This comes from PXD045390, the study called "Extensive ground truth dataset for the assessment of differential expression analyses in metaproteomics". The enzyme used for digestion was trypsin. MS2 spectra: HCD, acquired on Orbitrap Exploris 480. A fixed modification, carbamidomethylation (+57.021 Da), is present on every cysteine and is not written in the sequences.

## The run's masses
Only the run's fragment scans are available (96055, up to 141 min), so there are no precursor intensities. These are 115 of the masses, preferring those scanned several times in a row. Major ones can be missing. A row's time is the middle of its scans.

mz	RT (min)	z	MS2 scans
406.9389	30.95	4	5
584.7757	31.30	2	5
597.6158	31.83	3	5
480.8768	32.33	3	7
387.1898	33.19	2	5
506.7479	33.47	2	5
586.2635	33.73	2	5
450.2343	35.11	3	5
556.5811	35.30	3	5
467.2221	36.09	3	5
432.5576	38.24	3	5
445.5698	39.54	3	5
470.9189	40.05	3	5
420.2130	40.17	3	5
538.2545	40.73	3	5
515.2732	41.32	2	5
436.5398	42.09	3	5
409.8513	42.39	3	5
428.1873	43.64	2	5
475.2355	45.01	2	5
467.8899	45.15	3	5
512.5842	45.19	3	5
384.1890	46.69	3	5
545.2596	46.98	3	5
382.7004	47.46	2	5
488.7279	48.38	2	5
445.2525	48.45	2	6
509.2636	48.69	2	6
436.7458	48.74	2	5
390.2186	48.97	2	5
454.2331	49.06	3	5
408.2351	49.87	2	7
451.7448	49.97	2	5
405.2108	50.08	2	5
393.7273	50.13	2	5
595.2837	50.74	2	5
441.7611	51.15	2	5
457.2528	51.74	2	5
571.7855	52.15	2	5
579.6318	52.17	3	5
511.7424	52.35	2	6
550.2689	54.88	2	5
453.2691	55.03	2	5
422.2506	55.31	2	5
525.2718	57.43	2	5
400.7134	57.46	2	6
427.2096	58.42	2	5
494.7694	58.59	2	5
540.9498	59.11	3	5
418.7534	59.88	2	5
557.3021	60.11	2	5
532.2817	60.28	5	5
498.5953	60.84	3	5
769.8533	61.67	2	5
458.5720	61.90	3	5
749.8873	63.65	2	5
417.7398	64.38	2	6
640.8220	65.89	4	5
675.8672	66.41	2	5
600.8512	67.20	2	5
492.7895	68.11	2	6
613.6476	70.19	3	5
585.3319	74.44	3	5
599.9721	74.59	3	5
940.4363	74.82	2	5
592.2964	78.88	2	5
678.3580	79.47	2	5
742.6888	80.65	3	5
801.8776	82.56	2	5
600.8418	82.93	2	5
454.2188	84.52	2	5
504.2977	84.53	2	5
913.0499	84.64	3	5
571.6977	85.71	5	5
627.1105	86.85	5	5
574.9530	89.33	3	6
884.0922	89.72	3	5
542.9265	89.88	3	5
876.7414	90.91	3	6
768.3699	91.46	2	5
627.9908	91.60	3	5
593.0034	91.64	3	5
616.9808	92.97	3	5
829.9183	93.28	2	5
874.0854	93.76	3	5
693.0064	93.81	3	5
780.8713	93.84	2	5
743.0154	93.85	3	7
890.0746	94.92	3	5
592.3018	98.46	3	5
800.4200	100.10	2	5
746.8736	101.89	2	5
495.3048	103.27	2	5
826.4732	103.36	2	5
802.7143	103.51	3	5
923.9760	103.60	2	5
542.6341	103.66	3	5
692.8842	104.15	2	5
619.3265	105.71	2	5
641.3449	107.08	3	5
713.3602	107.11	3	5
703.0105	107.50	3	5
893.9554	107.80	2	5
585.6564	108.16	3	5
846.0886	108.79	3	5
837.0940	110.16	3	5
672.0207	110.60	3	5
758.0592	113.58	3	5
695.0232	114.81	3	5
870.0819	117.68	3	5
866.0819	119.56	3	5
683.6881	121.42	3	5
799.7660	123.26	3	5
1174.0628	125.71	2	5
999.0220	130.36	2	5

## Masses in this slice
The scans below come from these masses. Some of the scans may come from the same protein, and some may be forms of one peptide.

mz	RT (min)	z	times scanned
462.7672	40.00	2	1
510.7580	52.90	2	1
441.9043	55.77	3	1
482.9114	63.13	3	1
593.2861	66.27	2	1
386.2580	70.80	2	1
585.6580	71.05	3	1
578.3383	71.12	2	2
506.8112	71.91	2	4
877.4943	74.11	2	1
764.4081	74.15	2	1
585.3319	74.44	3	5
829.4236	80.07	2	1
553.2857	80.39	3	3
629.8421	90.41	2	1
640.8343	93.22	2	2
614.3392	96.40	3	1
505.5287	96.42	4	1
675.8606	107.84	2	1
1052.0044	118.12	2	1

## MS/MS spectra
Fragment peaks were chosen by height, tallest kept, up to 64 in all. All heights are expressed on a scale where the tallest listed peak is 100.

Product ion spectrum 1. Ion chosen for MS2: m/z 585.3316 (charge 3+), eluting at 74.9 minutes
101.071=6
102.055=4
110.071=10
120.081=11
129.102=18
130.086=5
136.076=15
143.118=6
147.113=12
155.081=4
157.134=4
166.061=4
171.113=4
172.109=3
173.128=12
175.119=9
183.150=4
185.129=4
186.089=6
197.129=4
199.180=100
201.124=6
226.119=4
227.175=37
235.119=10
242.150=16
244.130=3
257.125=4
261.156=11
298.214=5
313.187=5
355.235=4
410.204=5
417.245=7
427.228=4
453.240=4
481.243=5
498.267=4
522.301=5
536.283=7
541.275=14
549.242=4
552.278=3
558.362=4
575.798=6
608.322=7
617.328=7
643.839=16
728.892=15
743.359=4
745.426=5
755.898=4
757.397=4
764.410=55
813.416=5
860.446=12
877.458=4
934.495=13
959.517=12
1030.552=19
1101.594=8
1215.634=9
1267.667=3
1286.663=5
Interpreted peaks: 147.113: y1, 261.156: y2, 417.245: y4, 617.328: y6, 745.426: y7, 860.446: y8, 959.517: y9, 1030.552: y10, 1101.594: y11, 1215.634: y12, 608.322: y12++, 1286.663: y13, 643.839: y13++, 728.892: y15++, 764.410: y16++, 227.175: b2, 298.214: b3, 355.235: b4, 129.102: y1-H2O, 130.086: y1-NH3, 244.130: y2-NH3, 755.898: y16-NH3++, 199.180: a2, 143.118: int. GI-CO, 157.134: int. IA-CO, 171.113: int. GI, 185.129: int. IA, 186.089: int. AN, 242.150: int. IAG, 257.125: int. ANA, 313.187: int. AGIA, 102.055: imm E
Candidates:
1. LIAGIANAAVDKAEGVNK | 99%

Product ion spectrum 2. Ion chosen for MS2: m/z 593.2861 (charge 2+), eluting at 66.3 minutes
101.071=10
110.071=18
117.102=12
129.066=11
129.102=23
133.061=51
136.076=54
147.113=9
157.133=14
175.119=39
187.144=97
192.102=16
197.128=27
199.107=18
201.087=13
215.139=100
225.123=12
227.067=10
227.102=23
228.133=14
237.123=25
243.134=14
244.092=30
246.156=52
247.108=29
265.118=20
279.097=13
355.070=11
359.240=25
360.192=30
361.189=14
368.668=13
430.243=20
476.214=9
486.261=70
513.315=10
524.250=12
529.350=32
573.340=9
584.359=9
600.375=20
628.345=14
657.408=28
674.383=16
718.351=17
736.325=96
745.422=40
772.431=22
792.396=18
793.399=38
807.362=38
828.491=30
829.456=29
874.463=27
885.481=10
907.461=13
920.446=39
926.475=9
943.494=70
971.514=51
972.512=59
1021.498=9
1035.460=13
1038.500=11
Interpreted peaks: 175.119: y1, 246.156: y2, 524.250: y4, 736.325: y6, 368.668: y6++, 807.362: y7, 920.446: y8, 1021.498: y9, 265.118: b2, 247.108: b2-H2O, 360.192: b3-H2O, 237.123: a2, 136.076: imm Y
Candidates:
1. YTLAPDDYAR selected as M+1 | 99%

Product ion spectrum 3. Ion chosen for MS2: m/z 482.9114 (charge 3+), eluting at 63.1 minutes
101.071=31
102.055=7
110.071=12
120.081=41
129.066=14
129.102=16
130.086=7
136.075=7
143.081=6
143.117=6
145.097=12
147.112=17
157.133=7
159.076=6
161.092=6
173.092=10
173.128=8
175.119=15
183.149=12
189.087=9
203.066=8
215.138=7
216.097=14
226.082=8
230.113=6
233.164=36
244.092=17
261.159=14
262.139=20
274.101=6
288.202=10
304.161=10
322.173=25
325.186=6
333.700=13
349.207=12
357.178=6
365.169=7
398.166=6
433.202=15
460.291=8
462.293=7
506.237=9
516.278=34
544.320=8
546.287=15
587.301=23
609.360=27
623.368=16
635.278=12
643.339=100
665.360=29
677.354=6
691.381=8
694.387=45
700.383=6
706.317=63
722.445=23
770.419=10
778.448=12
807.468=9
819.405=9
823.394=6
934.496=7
Interpreted peaks: 147.112: y1, 262.139: y2, 189.087: y3++, 587.301: y5, 700.383: y6, 934.496: y8, 516.278: y9++, 129.066: b2, 230.113: b3, 129.102: y1-H2O, 130.086: y1-NH3, 398.166: b5-H2O, 365.169: b8-H2O++, 101.071: a2, 110.071: imm H
Candidates:
1. GATADPPHLPLDDK | 99%
Looks chimeric with: FLAEAMER [z=2] - 175.119: y1, 261.159: b2, 304.161: y2, 506.237: y4, 635.278: y5, 706.317: y6, 819.405: y7

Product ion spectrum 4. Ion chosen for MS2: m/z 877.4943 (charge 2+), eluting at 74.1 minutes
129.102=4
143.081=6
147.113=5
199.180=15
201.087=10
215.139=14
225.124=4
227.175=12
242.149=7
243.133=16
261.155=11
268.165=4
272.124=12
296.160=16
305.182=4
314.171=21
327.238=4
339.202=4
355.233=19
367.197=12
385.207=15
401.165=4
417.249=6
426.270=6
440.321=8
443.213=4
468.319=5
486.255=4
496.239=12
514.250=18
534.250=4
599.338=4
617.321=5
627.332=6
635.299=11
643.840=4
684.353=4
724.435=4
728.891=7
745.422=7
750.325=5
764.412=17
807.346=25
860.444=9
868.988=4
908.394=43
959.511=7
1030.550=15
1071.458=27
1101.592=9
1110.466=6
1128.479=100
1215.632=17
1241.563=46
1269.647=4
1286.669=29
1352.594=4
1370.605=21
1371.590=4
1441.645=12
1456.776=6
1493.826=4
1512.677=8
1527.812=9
The same neutral mass as scan 1, at another charge. Shared peaks include that scan's y9, y10, y11, y12, y13, y13++, y15++ and y16++.
Interpreted peaks: 147.113: y1, 261.155: y2, 417.249: y4, 617.321: y6, 745.422: y7, 860.444: y8, 959.511: y9, 1030.550: y10, 1101.592: y11, 1215.632: y12, 1286.669: y13, 643.840: y13++, 1456.776: y15, 728.891: y15++, 1527.812: y16, 764.412: y16++, 227.175: b2, 355.233: b4, 468.319: b5, 724.435: b8, 1493.826: b16, 129.102: y1-H2O, 1269.647: y13-NH3, 199.180: a2, 327.238: a4, 440.321: a5, 868.988: parent-NH3++, 242.149: int. IAG
Candidates:
1. LIAGIANAAVDKAEGVNK | 99%
Looks chimeric with: ELAAELGYTGDTNDSAK [z=2] - 243.133: b2, 305.182: y3, 314.171: b3, 385.207: b4, 514.250: b5, 534.250: y5, 627.332: b6, 635.299: y6, 684.353: b7, 750.325: y7, 807.346: y8, 908.394: y9, 1071.458: y10, 1128.479: y11, 1241.563: y12, 1370.605: y13, 1441.645: y14, 1512.677: y15

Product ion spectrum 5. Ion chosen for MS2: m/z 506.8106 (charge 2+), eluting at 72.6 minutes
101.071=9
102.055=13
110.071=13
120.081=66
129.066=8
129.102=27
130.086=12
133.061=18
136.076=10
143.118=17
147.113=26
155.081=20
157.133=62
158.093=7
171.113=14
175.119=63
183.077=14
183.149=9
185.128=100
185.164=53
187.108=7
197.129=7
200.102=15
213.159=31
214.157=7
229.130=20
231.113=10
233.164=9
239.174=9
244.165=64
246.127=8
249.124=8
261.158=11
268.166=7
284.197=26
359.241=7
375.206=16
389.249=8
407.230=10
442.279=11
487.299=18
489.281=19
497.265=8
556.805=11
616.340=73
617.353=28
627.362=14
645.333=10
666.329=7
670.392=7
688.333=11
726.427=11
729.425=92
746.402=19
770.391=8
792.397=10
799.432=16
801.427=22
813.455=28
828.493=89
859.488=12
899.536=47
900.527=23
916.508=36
Interpreted peaks: 175.119: y1, 359.241: y3, 487.299: y4, 616.340: y5, 729.425: y6, 828.493: y7, 899.536: y8, 185.128: b2, 284.197: b3, 158.093: y1-NH3, 157.133: a2, 101.071: imm Q, 102.055: imm E
Candidates:
1. IAVIEQAIR | 99%
Looks chimeric with: RLPPYVFEQVNR [z=3] - 627.362: b5, 645.333: y5, 726.427: b6, 792.397: y6

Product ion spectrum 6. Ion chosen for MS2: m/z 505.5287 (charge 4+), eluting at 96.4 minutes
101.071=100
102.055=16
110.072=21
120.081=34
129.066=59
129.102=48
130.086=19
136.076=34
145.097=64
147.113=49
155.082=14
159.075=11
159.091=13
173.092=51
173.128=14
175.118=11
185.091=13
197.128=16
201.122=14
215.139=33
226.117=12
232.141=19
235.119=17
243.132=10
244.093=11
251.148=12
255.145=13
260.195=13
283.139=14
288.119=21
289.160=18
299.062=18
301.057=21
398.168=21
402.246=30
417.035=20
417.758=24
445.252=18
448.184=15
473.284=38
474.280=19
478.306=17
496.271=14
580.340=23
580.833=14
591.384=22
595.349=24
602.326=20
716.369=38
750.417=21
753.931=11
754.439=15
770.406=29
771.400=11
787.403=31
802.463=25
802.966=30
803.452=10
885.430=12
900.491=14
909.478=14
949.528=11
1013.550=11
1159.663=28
Relative to scan 3, the neutral mass is about 572.37 Da heavier. Shared peaks include scan 3's b2 and y1. Shifted by that mass, divided by the ion's charge: scan 3's y5 to 1159.663 (y10 here), y9++ to 802.463 (y14++ here).
Interpreted peaks: 147.113: y1, 260.195: y2, 478.306: y4, 591.384: y5, 417.758: y7++, 949.528: y8, 1159.663: y10, 580.340: y10++, 753.931: y13++, 802.463: y14++, 129.066: b2, 771.400: b15++, 129.102: y1-H2O, 130.086: y1-NH3, 283.139: b4-H2O, 398.168: b5-H2O, 101.071: a2, 288.119: int. TAD, 445.252: int. PPHL, 110.072: imm H, 120.081: imm F, 754.439: y13++ M+1, 802.966: y14++ M+1
Candidates:
1. GATADPPHLPLDDKLFAIK | 99%
Looks chimeric with: EIVATVLANEAINR [z=3] - 175.118: y1, 243.132: b2, 289.160: y2, 402.246: y3, 473.284: y4, 602.326: y5, 716.369: y6, 787.403: y7, 900.491: y8

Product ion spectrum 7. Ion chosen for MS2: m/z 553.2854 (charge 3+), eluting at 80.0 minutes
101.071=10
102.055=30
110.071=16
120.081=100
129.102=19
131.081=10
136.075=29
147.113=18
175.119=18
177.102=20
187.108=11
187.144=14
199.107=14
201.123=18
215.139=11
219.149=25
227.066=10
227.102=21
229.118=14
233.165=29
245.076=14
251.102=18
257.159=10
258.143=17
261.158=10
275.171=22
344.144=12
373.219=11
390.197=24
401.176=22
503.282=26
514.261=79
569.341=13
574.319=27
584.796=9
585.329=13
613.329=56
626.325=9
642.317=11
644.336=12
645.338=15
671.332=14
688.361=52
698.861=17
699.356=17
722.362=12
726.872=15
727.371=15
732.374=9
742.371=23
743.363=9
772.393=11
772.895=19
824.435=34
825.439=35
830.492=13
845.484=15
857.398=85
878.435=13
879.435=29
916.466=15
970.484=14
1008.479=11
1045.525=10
Interpreted peaks: 147.113: y1, 275.171: y2, 390.197: y3, 503.282: y4, 574.319: y5, 688.361: y6, 916.466: y8, 401.176: b3, 514.261: b4, 613.329: b5, 742.371: b6, 857.398: b7, 970.484: b8, 129.102: y1-H2O, 257.159: y2-H2O, 258.143: y2-NH3, 671.332: y6-NH3, 344.144: int. VED, 101.071: imm Q, 102.055: imm E
Candidates:
1. RDEIVEDLNALDQK | 99%

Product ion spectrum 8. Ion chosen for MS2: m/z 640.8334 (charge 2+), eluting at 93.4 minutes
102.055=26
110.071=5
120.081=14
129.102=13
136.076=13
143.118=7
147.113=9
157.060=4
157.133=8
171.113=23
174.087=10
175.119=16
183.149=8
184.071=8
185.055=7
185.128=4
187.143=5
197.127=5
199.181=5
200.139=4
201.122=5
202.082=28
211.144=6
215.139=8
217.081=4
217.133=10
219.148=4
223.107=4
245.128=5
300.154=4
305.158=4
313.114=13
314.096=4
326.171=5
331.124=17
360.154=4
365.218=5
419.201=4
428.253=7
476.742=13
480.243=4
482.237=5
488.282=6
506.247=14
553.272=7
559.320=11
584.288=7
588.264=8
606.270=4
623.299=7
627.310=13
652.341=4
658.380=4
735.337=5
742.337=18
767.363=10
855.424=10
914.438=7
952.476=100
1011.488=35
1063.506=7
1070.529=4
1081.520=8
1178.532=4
Interpreted peaks: 175.119: y1, 482.237: y4, 553.272: y5, 652.341: y6, 767.363: y7, 914.438: y8, 1011.488: y9, 506.247: y9++, 171.113: b2, 143.118: a2, 360.154: int. PFD, 120.081: imm F, 136.076: imm Y
Candidates:
1. VAVPFDVAGYSR | 99%
Looks chimeric with: NSEPLDFDFAK [z=2] - 147.113: y1, 202.082: b2, 331.124: b3, 365.218: y3, 480.243: y4, 627.310: y5, 742.337: y6, 855.424: y7, 952.476: y8, 1081.520: y9

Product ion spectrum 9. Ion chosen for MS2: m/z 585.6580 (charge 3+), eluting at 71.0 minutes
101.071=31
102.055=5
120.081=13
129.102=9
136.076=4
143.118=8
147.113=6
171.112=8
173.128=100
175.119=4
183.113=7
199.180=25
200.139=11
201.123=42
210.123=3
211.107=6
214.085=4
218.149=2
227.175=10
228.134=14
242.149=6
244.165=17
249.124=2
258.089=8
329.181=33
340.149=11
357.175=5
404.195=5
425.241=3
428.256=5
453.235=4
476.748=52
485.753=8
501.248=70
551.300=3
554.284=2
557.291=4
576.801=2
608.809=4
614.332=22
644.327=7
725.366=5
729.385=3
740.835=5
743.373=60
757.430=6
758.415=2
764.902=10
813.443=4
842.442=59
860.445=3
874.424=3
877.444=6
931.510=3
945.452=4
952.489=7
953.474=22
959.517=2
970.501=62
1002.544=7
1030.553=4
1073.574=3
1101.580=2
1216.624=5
Compared with scan 4, the neutral mass is about 0.98 Da heavier. Shared peaks include scan 4's b2, y1, y8, y9, y10 and y11. Moved by the same mass, divided by the ion's charge: scan 4's y12 to 1216.624, y13++ to 644.327, y15++ to 729.385, y16++ to 764.902.
Interpreted peaks: 147.113: y1, 860.445: y8, 959.517: y9, 1030.553: y10, 1101.580: y11, 551.300: y11++, 1216.624: y12, 608.809: y12++, 644.327: y13++, 729.385: y15++, 764.902: y16++, 227.175: b2, 129.102: y1-H2O, 842.442: y8-H2O, 199.180: a2, 102.055: imm E
Candidates:
1. LIAGIAN[Deamidated]AAVDKAEGVNK | 99%

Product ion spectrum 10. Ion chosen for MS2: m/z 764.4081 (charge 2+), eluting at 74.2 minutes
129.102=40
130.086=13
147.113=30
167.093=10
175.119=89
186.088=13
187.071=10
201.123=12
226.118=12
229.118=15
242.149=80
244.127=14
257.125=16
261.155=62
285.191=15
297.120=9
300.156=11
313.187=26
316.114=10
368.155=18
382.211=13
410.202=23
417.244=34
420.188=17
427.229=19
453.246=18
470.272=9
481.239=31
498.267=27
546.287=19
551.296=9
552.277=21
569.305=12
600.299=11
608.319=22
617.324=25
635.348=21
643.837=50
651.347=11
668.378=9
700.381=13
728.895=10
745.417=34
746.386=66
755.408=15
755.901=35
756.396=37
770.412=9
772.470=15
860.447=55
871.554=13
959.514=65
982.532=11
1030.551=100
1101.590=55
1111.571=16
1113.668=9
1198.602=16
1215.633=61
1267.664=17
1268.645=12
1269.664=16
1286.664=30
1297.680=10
Against scan 1, this peptide measures about 226.17 Da lighter. Shared peaks include scan 1's y9, y10, y11, y12, y12++, y13, y13++ and y15++.
Interpreted peaks: 147.113: y1, 261.155: y2, 417.244: y4, 546.287: y5, 617.324: y6, 745.417: y7, 860.447: y8, 959.514: y9, 1030.551: y10, 1101.590: y11, 551.296: y11++, 1215.633: y12, 608.319: y12++, 1286.664: y13, 643.837: y13++, 700.381: y14++, 728.895: y15++, 242.149: b3, 313.187: b4, 427.229: b5, 498.267: b6, 569.305: b7, 668.378: b8, 982.532: b11, 1111.571: b12, 1267.664: b14, 129.102: y1-H2O, 130.086: y1-NH3, 244.127: y2-NH3, 600.299: y6-NH3, 1198.602: y12-NH3, 1268.645: y13-H2O, 410.202: b5-NH3, 481.239: b6-NH3, 552.277: b7-NH3, 651.347: b8-NH3, 285.191: a4, 470.272: a6, 755.408: parent-H2O++, 755.901: parent-NH3++, 186.088: int. AN, 187.071: int. EG, 257.125: int. ANA
Candidates:
1. AGIANAAVDKAEGVNK | 99%

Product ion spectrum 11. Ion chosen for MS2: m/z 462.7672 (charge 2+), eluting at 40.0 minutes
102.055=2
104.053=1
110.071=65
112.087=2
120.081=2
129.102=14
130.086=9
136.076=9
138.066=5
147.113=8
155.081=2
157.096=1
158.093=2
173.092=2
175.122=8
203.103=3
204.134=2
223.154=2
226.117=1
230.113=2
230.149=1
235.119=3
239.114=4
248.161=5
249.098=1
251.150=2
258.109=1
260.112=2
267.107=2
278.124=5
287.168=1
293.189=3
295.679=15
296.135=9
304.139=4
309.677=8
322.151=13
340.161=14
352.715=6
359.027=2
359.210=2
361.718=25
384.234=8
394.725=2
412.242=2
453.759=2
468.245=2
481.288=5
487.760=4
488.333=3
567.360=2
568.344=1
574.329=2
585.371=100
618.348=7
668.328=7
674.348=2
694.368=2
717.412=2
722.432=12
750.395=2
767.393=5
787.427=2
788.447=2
Interpreted peaks: 175.122: y1, 585.371: y5, 293.189: y5++, 722.432: y6, 361.718: y6++, 412.242: y7++, 203.103: b2, 340.161: b3, 158.093: y1-NH3, 567.360: y5-H2O, 568.344: y5-NH3, 352.715: y6-H2O++, 322.151: b3-H2O, 453.759: parent-H2O++, 235.119: int. HP, 239.114: int. TH, 110.071: imm H, 112.087: imm R-NH3
Candidates:
1. TTHPSLLR | 90%

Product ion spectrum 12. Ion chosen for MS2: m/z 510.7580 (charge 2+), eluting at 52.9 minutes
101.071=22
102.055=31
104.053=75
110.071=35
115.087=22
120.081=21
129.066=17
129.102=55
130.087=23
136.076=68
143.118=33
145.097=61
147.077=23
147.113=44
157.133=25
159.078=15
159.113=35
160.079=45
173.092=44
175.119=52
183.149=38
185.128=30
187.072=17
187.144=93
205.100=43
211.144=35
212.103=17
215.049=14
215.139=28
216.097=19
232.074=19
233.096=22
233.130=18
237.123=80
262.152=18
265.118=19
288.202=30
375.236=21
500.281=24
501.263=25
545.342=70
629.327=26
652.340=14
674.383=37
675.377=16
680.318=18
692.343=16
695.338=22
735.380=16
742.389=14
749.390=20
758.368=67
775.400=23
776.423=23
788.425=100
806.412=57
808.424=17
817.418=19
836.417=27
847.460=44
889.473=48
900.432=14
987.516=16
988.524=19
Interpreted peaks: 175.119: y1, 262.152: y2, 375.236: y3, 545.342: y5, 674.383: y6, 788.425: y7, 889.473: y8, 233.096: b2, 205.100: a2, 102.055: imm E, 104.053: imm M
Candidates:
1. MTNEGILSR | 99%

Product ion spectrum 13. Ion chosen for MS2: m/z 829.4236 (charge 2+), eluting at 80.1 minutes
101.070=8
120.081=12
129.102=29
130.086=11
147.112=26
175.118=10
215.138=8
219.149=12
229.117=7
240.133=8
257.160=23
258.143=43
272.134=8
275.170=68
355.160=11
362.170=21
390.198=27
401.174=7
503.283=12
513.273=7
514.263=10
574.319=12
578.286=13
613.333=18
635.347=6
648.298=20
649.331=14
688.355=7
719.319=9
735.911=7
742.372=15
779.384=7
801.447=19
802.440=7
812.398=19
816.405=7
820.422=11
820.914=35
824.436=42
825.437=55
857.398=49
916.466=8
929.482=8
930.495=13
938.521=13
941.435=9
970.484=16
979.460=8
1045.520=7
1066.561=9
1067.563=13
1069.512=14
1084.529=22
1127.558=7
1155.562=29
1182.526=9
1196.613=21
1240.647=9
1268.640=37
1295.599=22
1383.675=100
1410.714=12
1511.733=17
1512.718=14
The same neutral mass as scan 7, in a different charge state and at about the same time. Recurring here: scan 7's b8, y1, y2, y3, y4, y5, y6 and y8.
Interpreted peaks: 147.112: y1, 275.170: y2, 390.198: y3, 503.283: y4, 574.319: y5, 688.355: y6, 801.447: y7, 916.466: y8, 1045.520: y9, 272.134: b2, 401.174: b3, 514.263: b4, 613.333: b5, 742.372: b6, 857.398: b7, 970.484: b8, 1084.529: b9, 1155.562: b10, 578.286: b10++, 1268.640: b11, 1383.675: b12, 1511.733: b13, 129.102: y1-H2O, 130.086: y1-NH3, 257.160: y2-H2O, 258.143: y2-NH3, 1127.558: y10-NH3, 1240.647: y11-NH3, 820.422: parent-H2O++, 820.914: parent-NH3++, 229.117: int. VE, 101.070: imm Q
Candidates:
1. RDEIVEDLNALDQK | 99%
Looks chimeric with: VFDVEELPTHGGSLR [z=2] - 175.118: y1, 362.170: b3, 719.319: b6, 824.436: y8, 1066.561: y10

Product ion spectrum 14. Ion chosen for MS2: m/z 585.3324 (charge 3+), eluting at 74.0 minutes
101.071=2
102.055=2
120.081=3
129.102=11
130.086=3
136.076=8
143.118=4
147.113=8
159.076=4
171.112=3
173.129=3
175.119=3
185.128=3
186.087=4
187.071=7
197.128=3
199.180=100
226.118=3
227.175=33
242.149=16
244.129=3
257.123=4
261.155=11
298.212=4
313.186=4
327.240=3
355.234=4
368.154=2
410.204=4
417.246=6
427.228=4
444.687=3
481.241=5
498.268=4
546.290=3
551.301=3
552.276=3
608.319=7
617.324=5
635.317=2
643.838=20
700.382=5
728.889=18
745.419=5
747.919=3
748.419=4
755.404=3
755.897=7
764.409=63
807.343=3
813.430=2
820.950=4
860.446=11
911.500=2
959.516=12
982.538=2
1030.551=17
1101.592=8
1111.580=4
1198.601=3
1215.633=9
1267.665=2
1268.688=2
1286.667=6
The same neutral mass as scan 4, in a different charge state and at about the same time. The peaks in common include scan 4's y9, y10, y11, y12, y13, y13++, y15++ and y16++.
Interpreted peaks: 147.113: y1, 261.155: y2, 417.246: y4, 546.290: y5, 617.324: y6, 745.419: y7, 860.446: y8, 959.516: y9, 1030.551: y10, 1101.592: y11, 551.301: y11++, 1215.633: y12, 608.319: y12++, 1286.667: y13, 643.838: y13++, 700.382: y14++, 728.889: y15++, 764.409: y16++, 820.950: y17++, 227.175: b2, 298.212: b3, 355.234: b4, 129.102: y1-H2O, 130.086: y1-NH3, 244.129: y2-NH3, 1198.601: y12-NH3, 755.404: y16-H2O++, 755.897: y16-NH3++, 199.180: a2, 327.240: a4, 143.118: int. GI-CO, 159.076: int. EG-CO, 171.112: int. GI, 185.128: int. IA, 186.087: int. AN, 187.071: int. EG, 242.149: int. IAG, 257.123: int. ANA, 313.186: int. AGIA, 102.055: imm E
Candidates:
1. LIAGIANAAVDKAEGVNK | 99%

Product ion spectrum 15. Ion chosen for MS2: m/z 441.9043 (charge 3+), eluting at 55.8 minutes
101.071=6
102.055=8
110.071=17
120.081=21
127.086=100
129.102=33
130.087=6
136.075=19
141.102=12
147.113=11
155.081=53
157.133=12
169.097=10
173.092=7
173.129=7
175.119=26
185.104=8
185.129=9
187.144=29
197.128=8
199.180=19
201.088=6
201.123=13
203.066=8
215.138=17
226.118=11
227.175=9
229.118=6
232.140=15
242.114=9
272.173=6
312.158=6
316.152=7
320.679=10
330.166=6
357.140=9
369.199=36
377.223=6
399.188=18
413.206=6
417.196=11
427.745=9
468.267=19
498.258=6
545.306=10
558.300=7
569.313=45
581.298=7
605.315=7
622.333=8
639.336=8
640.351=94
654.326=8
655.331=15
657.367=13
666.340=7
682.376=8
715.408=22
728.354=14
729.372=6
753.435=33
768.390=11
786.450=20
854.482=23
Interpreted peaks: 175.119: y1, 232.140: y2, 369.199: y3, 185.104: y3++, 468.267: y4, 569.313: y5, 640.351: y6, 320.679: y6++, 753.435: y7, 377.223: y7++, 854.482: y8, 427.745: y8++, 155.081: b2, 242.114: b3, 357.140: b4, 666.340: b7-H2O, 127.086: a2, 157.133: int. IA-CO, 173.092: int. AT, 173.129: int. TV-CO, 185.129: int. IA, 187.144: int. LT-CO, 197.128: int. LT-H2O, 201.123: int. TV, 203.066: int. SD, 215.138: int. LT, 229.118: int. DL, 316.152: int. SDL, 330.166: int. DLT, 413.206: int. PSDL, 417.196: int. SDLT, 110.071: imm H
Candidates:
1. GPSDLTIATVHGR | 99%

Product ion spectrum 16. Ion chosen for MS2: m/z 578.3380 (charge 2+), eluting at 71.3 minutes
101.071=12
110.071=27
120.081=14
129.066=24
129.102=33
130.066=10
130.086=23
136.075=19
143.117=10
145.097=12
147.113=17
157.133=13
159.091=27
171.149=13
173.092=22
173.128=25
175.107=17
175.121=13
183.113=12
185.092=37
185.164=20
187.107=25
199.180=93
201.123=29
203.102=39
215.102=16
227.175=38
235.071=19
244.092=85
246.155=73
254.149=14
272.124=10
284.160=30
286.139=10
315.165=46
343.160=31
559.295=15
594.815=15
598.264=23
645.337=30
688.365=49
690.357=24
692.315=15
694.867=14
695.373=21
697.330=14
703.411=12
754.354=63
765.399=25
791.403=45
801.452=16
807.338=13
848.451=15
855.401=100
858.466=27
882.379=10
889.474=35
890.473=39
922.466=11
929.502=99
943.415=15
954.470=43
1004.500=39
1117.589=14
Against scan 1, this peptide measures about 598.31 Da lighter. Recurring here: that scan's b2 and y1. Moved by the same mass: that scan's y13 to 688.365 (y7 here).
Interpreted peaks: 147.113: y1, 688.365: y7, 801.452: y8, 858.466: y9, 929.502: y10, 227.175: b2, 129.102: y1-H2O, 130.086: y1-NH3, 199.180: a2, 286.139: int. AVD
Candidates:
1. LIAGIANAAVDK | 90%

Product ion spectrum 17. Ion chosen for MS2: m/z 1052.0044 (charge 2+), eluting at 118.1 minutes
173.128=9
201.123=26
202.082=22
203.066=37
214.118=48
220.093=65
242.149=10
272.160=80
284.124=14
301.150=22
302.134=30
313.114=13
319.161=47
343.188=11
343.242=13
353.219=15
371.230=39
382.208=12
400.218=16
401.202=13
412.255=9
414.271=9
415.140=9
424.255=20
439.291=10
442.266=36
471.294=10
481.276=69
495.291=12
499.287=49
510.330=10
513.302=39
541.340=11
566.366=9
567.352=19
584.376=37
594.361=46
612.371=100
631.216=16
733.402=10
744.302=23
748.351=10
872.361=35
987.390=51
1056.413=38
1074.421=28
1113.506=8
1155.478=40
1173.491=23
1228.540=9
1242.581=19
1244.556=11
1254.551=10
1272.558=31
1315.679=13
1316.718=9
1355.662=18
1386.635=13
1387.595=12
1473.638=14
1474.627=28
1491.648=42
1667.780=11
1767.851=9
Interpreted peaks: 220.093: y2, 319.161: y3, 748.351: y7, 1491.648: y14, 201.123: b2, 272.160: b3, 371.230: b4, 442.266: b5, 499.287: b6, 612.371: b7, 1242.581: b13, 1355.662: b14, 202.082: y2-H2O, 203.066: y2-NH3, 301.150: y3-H2O, 302.134: y3-NH3, 400.218: y4-H2O, 401.202: y4-NH3, 1473.638: y14-H2O, 1474.627: y14-NH3, 353.219: b4-H2O, 424.255: b5-H2O, 481.276: b6-H2O, 594.361: b7-H2O, 1667.780: b17-H2O, 173.128: a2, 414.271: a5, 471.294: a6, 584.376: a7, 214.118: int. VN, 242.149: int. LQ, 631.216: int. PDSDSE
Candidates:
1. SLAVAGLPDSDSELQDSVVNS | 99%

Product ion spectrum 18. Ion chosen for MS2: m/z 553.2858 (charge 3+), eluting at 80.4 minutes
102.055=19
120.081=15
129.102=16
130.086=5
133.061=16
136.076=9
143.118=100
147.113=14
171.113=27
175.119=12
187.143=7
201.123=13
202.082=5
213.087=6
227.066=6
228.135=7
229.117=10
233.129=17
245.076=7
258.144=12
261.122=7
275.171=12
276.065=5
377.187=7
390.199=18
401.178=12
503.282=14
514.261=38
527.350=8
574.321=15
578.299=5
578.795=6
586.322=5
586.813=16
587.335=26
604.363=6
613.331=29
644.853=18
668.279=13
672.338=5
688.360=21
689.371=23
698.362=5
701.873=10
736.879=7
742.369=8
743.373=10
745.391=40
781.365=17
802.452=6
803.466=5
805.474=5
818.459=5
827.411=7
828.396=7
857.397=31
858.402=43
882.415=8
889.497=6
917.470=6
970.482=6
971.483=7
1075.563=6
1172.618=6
The same precursor as scan 7 and at about the same time. Shared peaks include that scan's b7, b8, y1, y2, y3, y4, y5 and y6.
Interpreted peaks: 147.113: y1, 275.171: y2, 390.199: y3, 503.282: y4, 574.321: y5, 688.360: y6, 401.178: b3, 514.261: b4, 613.331: b5, 742.369: b6, 857.397: b7, 970.482: b8, 129.102: y1-H2O, 130.086: y1-NH3, 258.144: y2-NH3, 102.055: imm E, 971.483: b8 M+1
Candidates:
1. RDEIVEDLNALDQK | 99%

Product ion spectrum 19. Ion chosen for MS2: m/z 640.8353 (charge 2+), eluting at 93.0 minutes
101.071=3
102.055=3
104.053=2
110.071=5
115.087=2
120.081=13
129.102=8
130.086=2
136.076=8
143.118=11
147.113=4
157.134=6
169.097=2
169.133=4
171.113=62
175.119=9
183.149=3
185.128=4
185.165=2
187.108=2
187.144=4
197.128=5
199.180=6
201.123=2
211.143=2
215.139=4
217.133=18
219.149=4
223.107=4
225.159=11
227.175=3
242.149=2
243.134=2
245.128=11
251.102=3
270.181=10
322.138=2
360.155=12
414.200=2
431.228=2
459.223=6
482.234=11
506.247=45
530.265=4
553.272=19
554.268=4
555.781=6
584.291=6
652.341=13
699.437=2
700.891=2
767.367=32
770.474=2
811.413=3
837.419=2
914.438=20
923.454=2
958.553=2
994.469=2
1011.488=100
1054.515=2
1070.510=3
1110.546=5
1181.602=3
The same precursor as scan 8 and at about the same time. The peaks in common include that scan's y1, y4, y5, y6, y7, y8, y9 and y9++.
Interpreted peaks: 175.119: y1, 482.234: y4, 553.272: y5, 652.341: y6, 767.367: y7, 914.438: y8, 1011.488: y9, 506.247: y9++, 1110.546: y10, 555.781: y10++, 1181.602: y11, 171.113: b2, 270.181: b3, 994.469: y9-NH3, 143.118: a2, 169.133: int. VP-CO, 197.128: int. VP, 217.133: int. PF-CO, 223.107: int. YS-CO, 245.128: int. PF, 251.102: int. YS, 360.155: int. PFD, 459.223: int. VPFD, 120.081: imm F, 136.076: imm Y
Candidates:
1. VAVPFDVAGYSR | 99%

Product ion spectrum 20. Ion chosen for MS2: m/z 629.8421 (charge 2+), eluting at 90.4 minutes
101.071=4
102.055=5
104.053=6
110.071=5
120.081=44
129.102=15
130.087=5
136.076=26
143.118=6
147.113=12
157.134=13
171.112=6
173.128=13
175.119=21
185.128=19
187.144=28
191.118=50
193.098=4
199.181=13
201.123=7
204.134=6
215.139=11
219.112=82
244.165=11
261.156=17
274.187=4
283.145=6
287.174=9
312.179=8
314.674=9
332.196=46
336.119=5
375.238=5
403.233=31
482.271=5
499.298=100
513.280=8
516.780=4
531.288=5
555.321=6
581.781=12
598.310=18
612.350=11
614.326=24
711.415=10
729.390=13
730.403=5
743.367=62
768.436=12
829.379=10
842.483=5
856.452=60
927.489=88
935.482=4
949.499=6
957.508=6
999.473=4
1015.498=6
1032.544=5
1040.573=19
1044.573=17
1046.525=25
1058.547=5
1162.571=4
Interpreted peaks: 175.119: y1, 499.298: y4, 614.326: y5, 743.367: y6, 856.452: y7, 927.489: y8, 1040.573: y9, 219.112: b2, 332.196: b3, 403.233: b4, 482.271: y4-NH3, 191.118: a2, 375.238: a4, 157.134: int. IA-CO, 185.128: int. IA, 102.055: imm E, 120.081: imm F
Candidates:
1. AFIAIEDPNIR | 99%

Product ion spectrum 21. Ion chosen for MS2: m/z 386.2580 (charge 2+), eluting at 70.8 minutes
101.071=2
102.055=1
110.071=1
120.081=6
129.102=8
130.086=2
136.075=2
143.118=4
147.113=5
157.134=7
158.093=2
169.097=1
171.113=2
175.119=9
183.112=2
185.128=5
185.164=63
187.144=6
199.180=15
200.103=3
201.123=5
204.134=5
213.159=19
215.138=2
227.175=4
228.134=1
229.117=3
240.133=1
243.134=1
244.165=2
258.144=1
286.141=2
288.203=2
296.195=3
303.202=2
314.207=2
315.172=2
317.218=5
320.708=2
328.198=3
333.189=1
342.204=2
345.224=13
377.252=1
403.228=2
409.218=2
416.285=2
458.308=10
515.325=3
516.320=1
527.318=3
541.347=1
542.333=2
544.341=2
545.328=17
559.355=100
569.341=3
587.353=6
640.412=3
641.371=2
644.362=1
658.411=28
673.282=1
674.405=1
Interpreted peaks: 175.119: y1, 288.203: y2, 345.224: y3, 458.308: y4, 559.355: y5, 213.159: b2, 314.207: b3, 158.093: y1-NH3, 328.198: y3-NH3, 541.347: y5-H2O, 542.333: y5-NH3, 640.412: y6-H2O, 320.708: y6-H2O++, 296.195: b3-H2O, 185.164: a2, 377.252: parent-H2O++, 143.118: int. LG-CO, 171.113: int. LG, 183.112: int. VT-H2O, 187.144: int. TL-CO, 201.123: int. VT, 215.138: int. TL
Candidates:
1. LVTLGLR | 95%

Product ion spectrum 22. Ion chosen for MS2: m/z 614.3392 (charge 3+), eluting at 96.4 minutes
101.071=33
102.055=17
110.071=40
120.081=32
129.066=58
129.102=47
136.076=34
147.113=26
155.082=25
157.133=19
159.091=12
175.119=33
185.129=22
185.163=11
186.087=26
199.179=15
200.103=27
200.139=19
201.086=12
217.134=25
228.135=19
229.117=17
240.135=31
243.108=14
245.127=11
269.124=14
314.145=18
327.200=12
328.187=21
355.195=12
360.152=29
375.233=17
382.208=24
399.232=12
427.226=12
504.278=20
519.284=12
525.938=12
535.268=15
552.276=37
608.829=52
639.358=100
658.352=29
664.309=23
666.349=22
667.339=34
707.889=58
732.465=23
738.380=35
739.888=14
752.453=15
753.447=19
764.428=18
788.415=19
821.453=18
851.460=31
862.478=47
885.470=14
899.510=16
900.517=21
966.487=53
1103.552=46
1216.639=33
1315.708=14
Interpreted peaks: 175.119: y1, 375.233: y3, 504.278: y4, 667.339: y5, 738.380: y6, 851.460: y7, 966.487: y8, 1103.552: y9, 552.276: y9++, 1216.639: y10, 608.829: y10++, 1315.708: y11, 658.352: y11++, 707.889: y12++, 764.428: y13++, 821.453: y14++, 885.470: y16++, 129.066: b2, 200.103: b3, 314.145: b4, 427.226: b5, 101.071: a2, 399.232: a5, 157.133: int. LA-CO, 185.129: int. LA, 186.087: int. AN, 200.139: int. NL-CO, 228.135: int. NL, 229.117: int. DL, 243.108: int. GAN, 327.200: int. NLV, 102.055: imm E, 110.071: imm H, 136.076: imm Y
Candidates:
1. AGANLVVLHDLAYETVR | 90%

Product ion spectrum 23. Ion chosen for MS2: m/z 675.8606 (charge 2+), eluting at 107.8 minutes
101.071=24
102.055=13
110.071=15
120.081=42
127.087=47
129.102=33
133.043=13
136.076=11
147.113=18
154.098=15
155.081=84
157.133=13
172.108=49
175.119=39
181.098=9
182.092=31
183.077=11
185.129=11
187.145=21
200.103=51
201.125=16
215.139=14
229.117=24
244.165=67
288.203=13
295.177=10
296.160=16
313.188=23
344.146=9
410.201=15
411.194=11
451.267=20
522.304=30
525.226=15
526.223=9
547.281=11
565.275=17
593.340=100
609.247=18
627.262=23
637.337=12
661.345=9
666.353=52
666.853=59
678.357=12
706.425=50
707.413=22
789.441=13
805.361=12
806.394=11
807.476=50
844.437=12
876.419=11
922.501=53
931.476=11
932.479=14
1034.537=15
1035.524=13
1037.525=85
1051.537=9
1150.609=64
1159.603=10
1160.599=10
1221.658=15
Interpreted peaks: 175.119: y1, 288.203: y2, 451.267: y3, 522.304: y4, 593.340: y5, 706.425: y6, 807.476: y7, 922.501: y8, 1037.525: y9, 1150.609: y10, 1221.658: y11, 200.103: b2, 313.188: b3, 182.092: b2-H2O, 183.077: b2-NH3, 295.177: b3-H2O, 296.160: b3-NH3, 410.201: b4-H2O, 525.226: b5-H2O, 627.262: b6-NH3, 101.071: a1, 172.108: a2, 666.353: parent-H2O++, 157.133: int. AL-CO, 185.129: int. AL, 187.145: int. TI-CO, 201.125: int. LD-CO, 215.139: int. TI, 229.117: int. LD, 344.146: int. LDD, 136.076: imm Y, 666.853: parent-H2O++ M+1
Candidates:
1. QALDDTIAAYLR selected as M+1 | 99%

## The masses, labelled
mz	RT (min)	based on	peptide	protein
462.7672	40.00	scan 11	TTHPSLLR	Phage-related protein (Q1MDA9)
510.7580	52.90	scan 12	MTNEGILSR	Phage-related protein (Q1MDA9)
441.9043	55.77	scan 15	GPSDLTIATVHGR	Phage-related protein (Q1MDA9)
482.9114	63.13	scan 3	GATADPPHLPLDDK	Phage-related protein (Q1MDA9)
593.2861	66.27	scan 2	YTLAPDDYAR selected as M+1	Phage-related protein (Q1MDA9)
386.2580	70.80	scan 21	LVTLGLR	Phage-related protein (Q1MDA9)
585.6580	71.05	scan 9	LIAGIAN[Deamidated]AAVDKAEGVNK	Phage-related protein (Q1MDA9)
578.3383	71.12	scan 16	LIAGIANAAVDK	Phage-related protein (Q1MDA9)
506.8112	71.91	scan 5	IAVIEQAIR	Phage-related protein (Q1MDA9)
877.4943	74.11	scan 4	LIAGIANAAVDKAEGVNK	Phage-related protein (Q1MDA9)
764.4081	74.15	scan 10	AGIANAAVDKAEGVNK	Phage-related protein (Q1MDA9)
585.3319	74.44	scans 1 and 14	LIAGIANAAVDKAEGVNK	Phage-related protein (Q1MDA9)
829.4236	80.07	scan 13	RDEIVEDLNALDQK	Phage-related protein (Q1MDA9)
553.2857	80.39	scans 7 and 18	RDEIVEDLNALDQK	Phage-related protein (Q1MDA9)
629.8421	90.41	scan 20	AFIAIEDPNIR	Transcriptional regulator (Q1MD49)
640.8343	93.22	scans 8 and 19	VAVPFDVAGYSR	Phage-related protein (Q1MDA9)
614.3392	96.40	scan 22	AGANLVVLHDLAYETVR	Phage-related protein (Q1MDA9)
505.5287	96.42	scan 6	GATADPPHLPLDDKLFAIK	Phage-related protein (Q1MDA9)
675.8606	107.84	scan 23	QALDDTIAAYLR selected as M+1	Phage-related protein (Q1MDA9)
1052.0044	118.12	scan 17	SLAVAGLPDSDSELQDSVVNS	Transcriptional regulator (Q1MD49)

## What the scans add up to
- Scans 1, 2, 3, 4, 5, 6, 7, 8, 9, 10, 11, 12, 13, 14, 15, 16, 18, 19, 21, 22 and 23: 15 peptides of Phage-related protein (RL3579, Q1MDA9, Rhizobium johnstonii). These scans cover residues 13-42, 55-71, 80-86, 93-136, 170-178, 182-208 and 235-248 of its 385 residues.
- Scans 17 and 20: 2 peptides of Transcriptional regulator (RL3639, Q1MD49, Rhizobium johnstonii). These scans cover residues 102-112 and 121-141 of its 141 residues.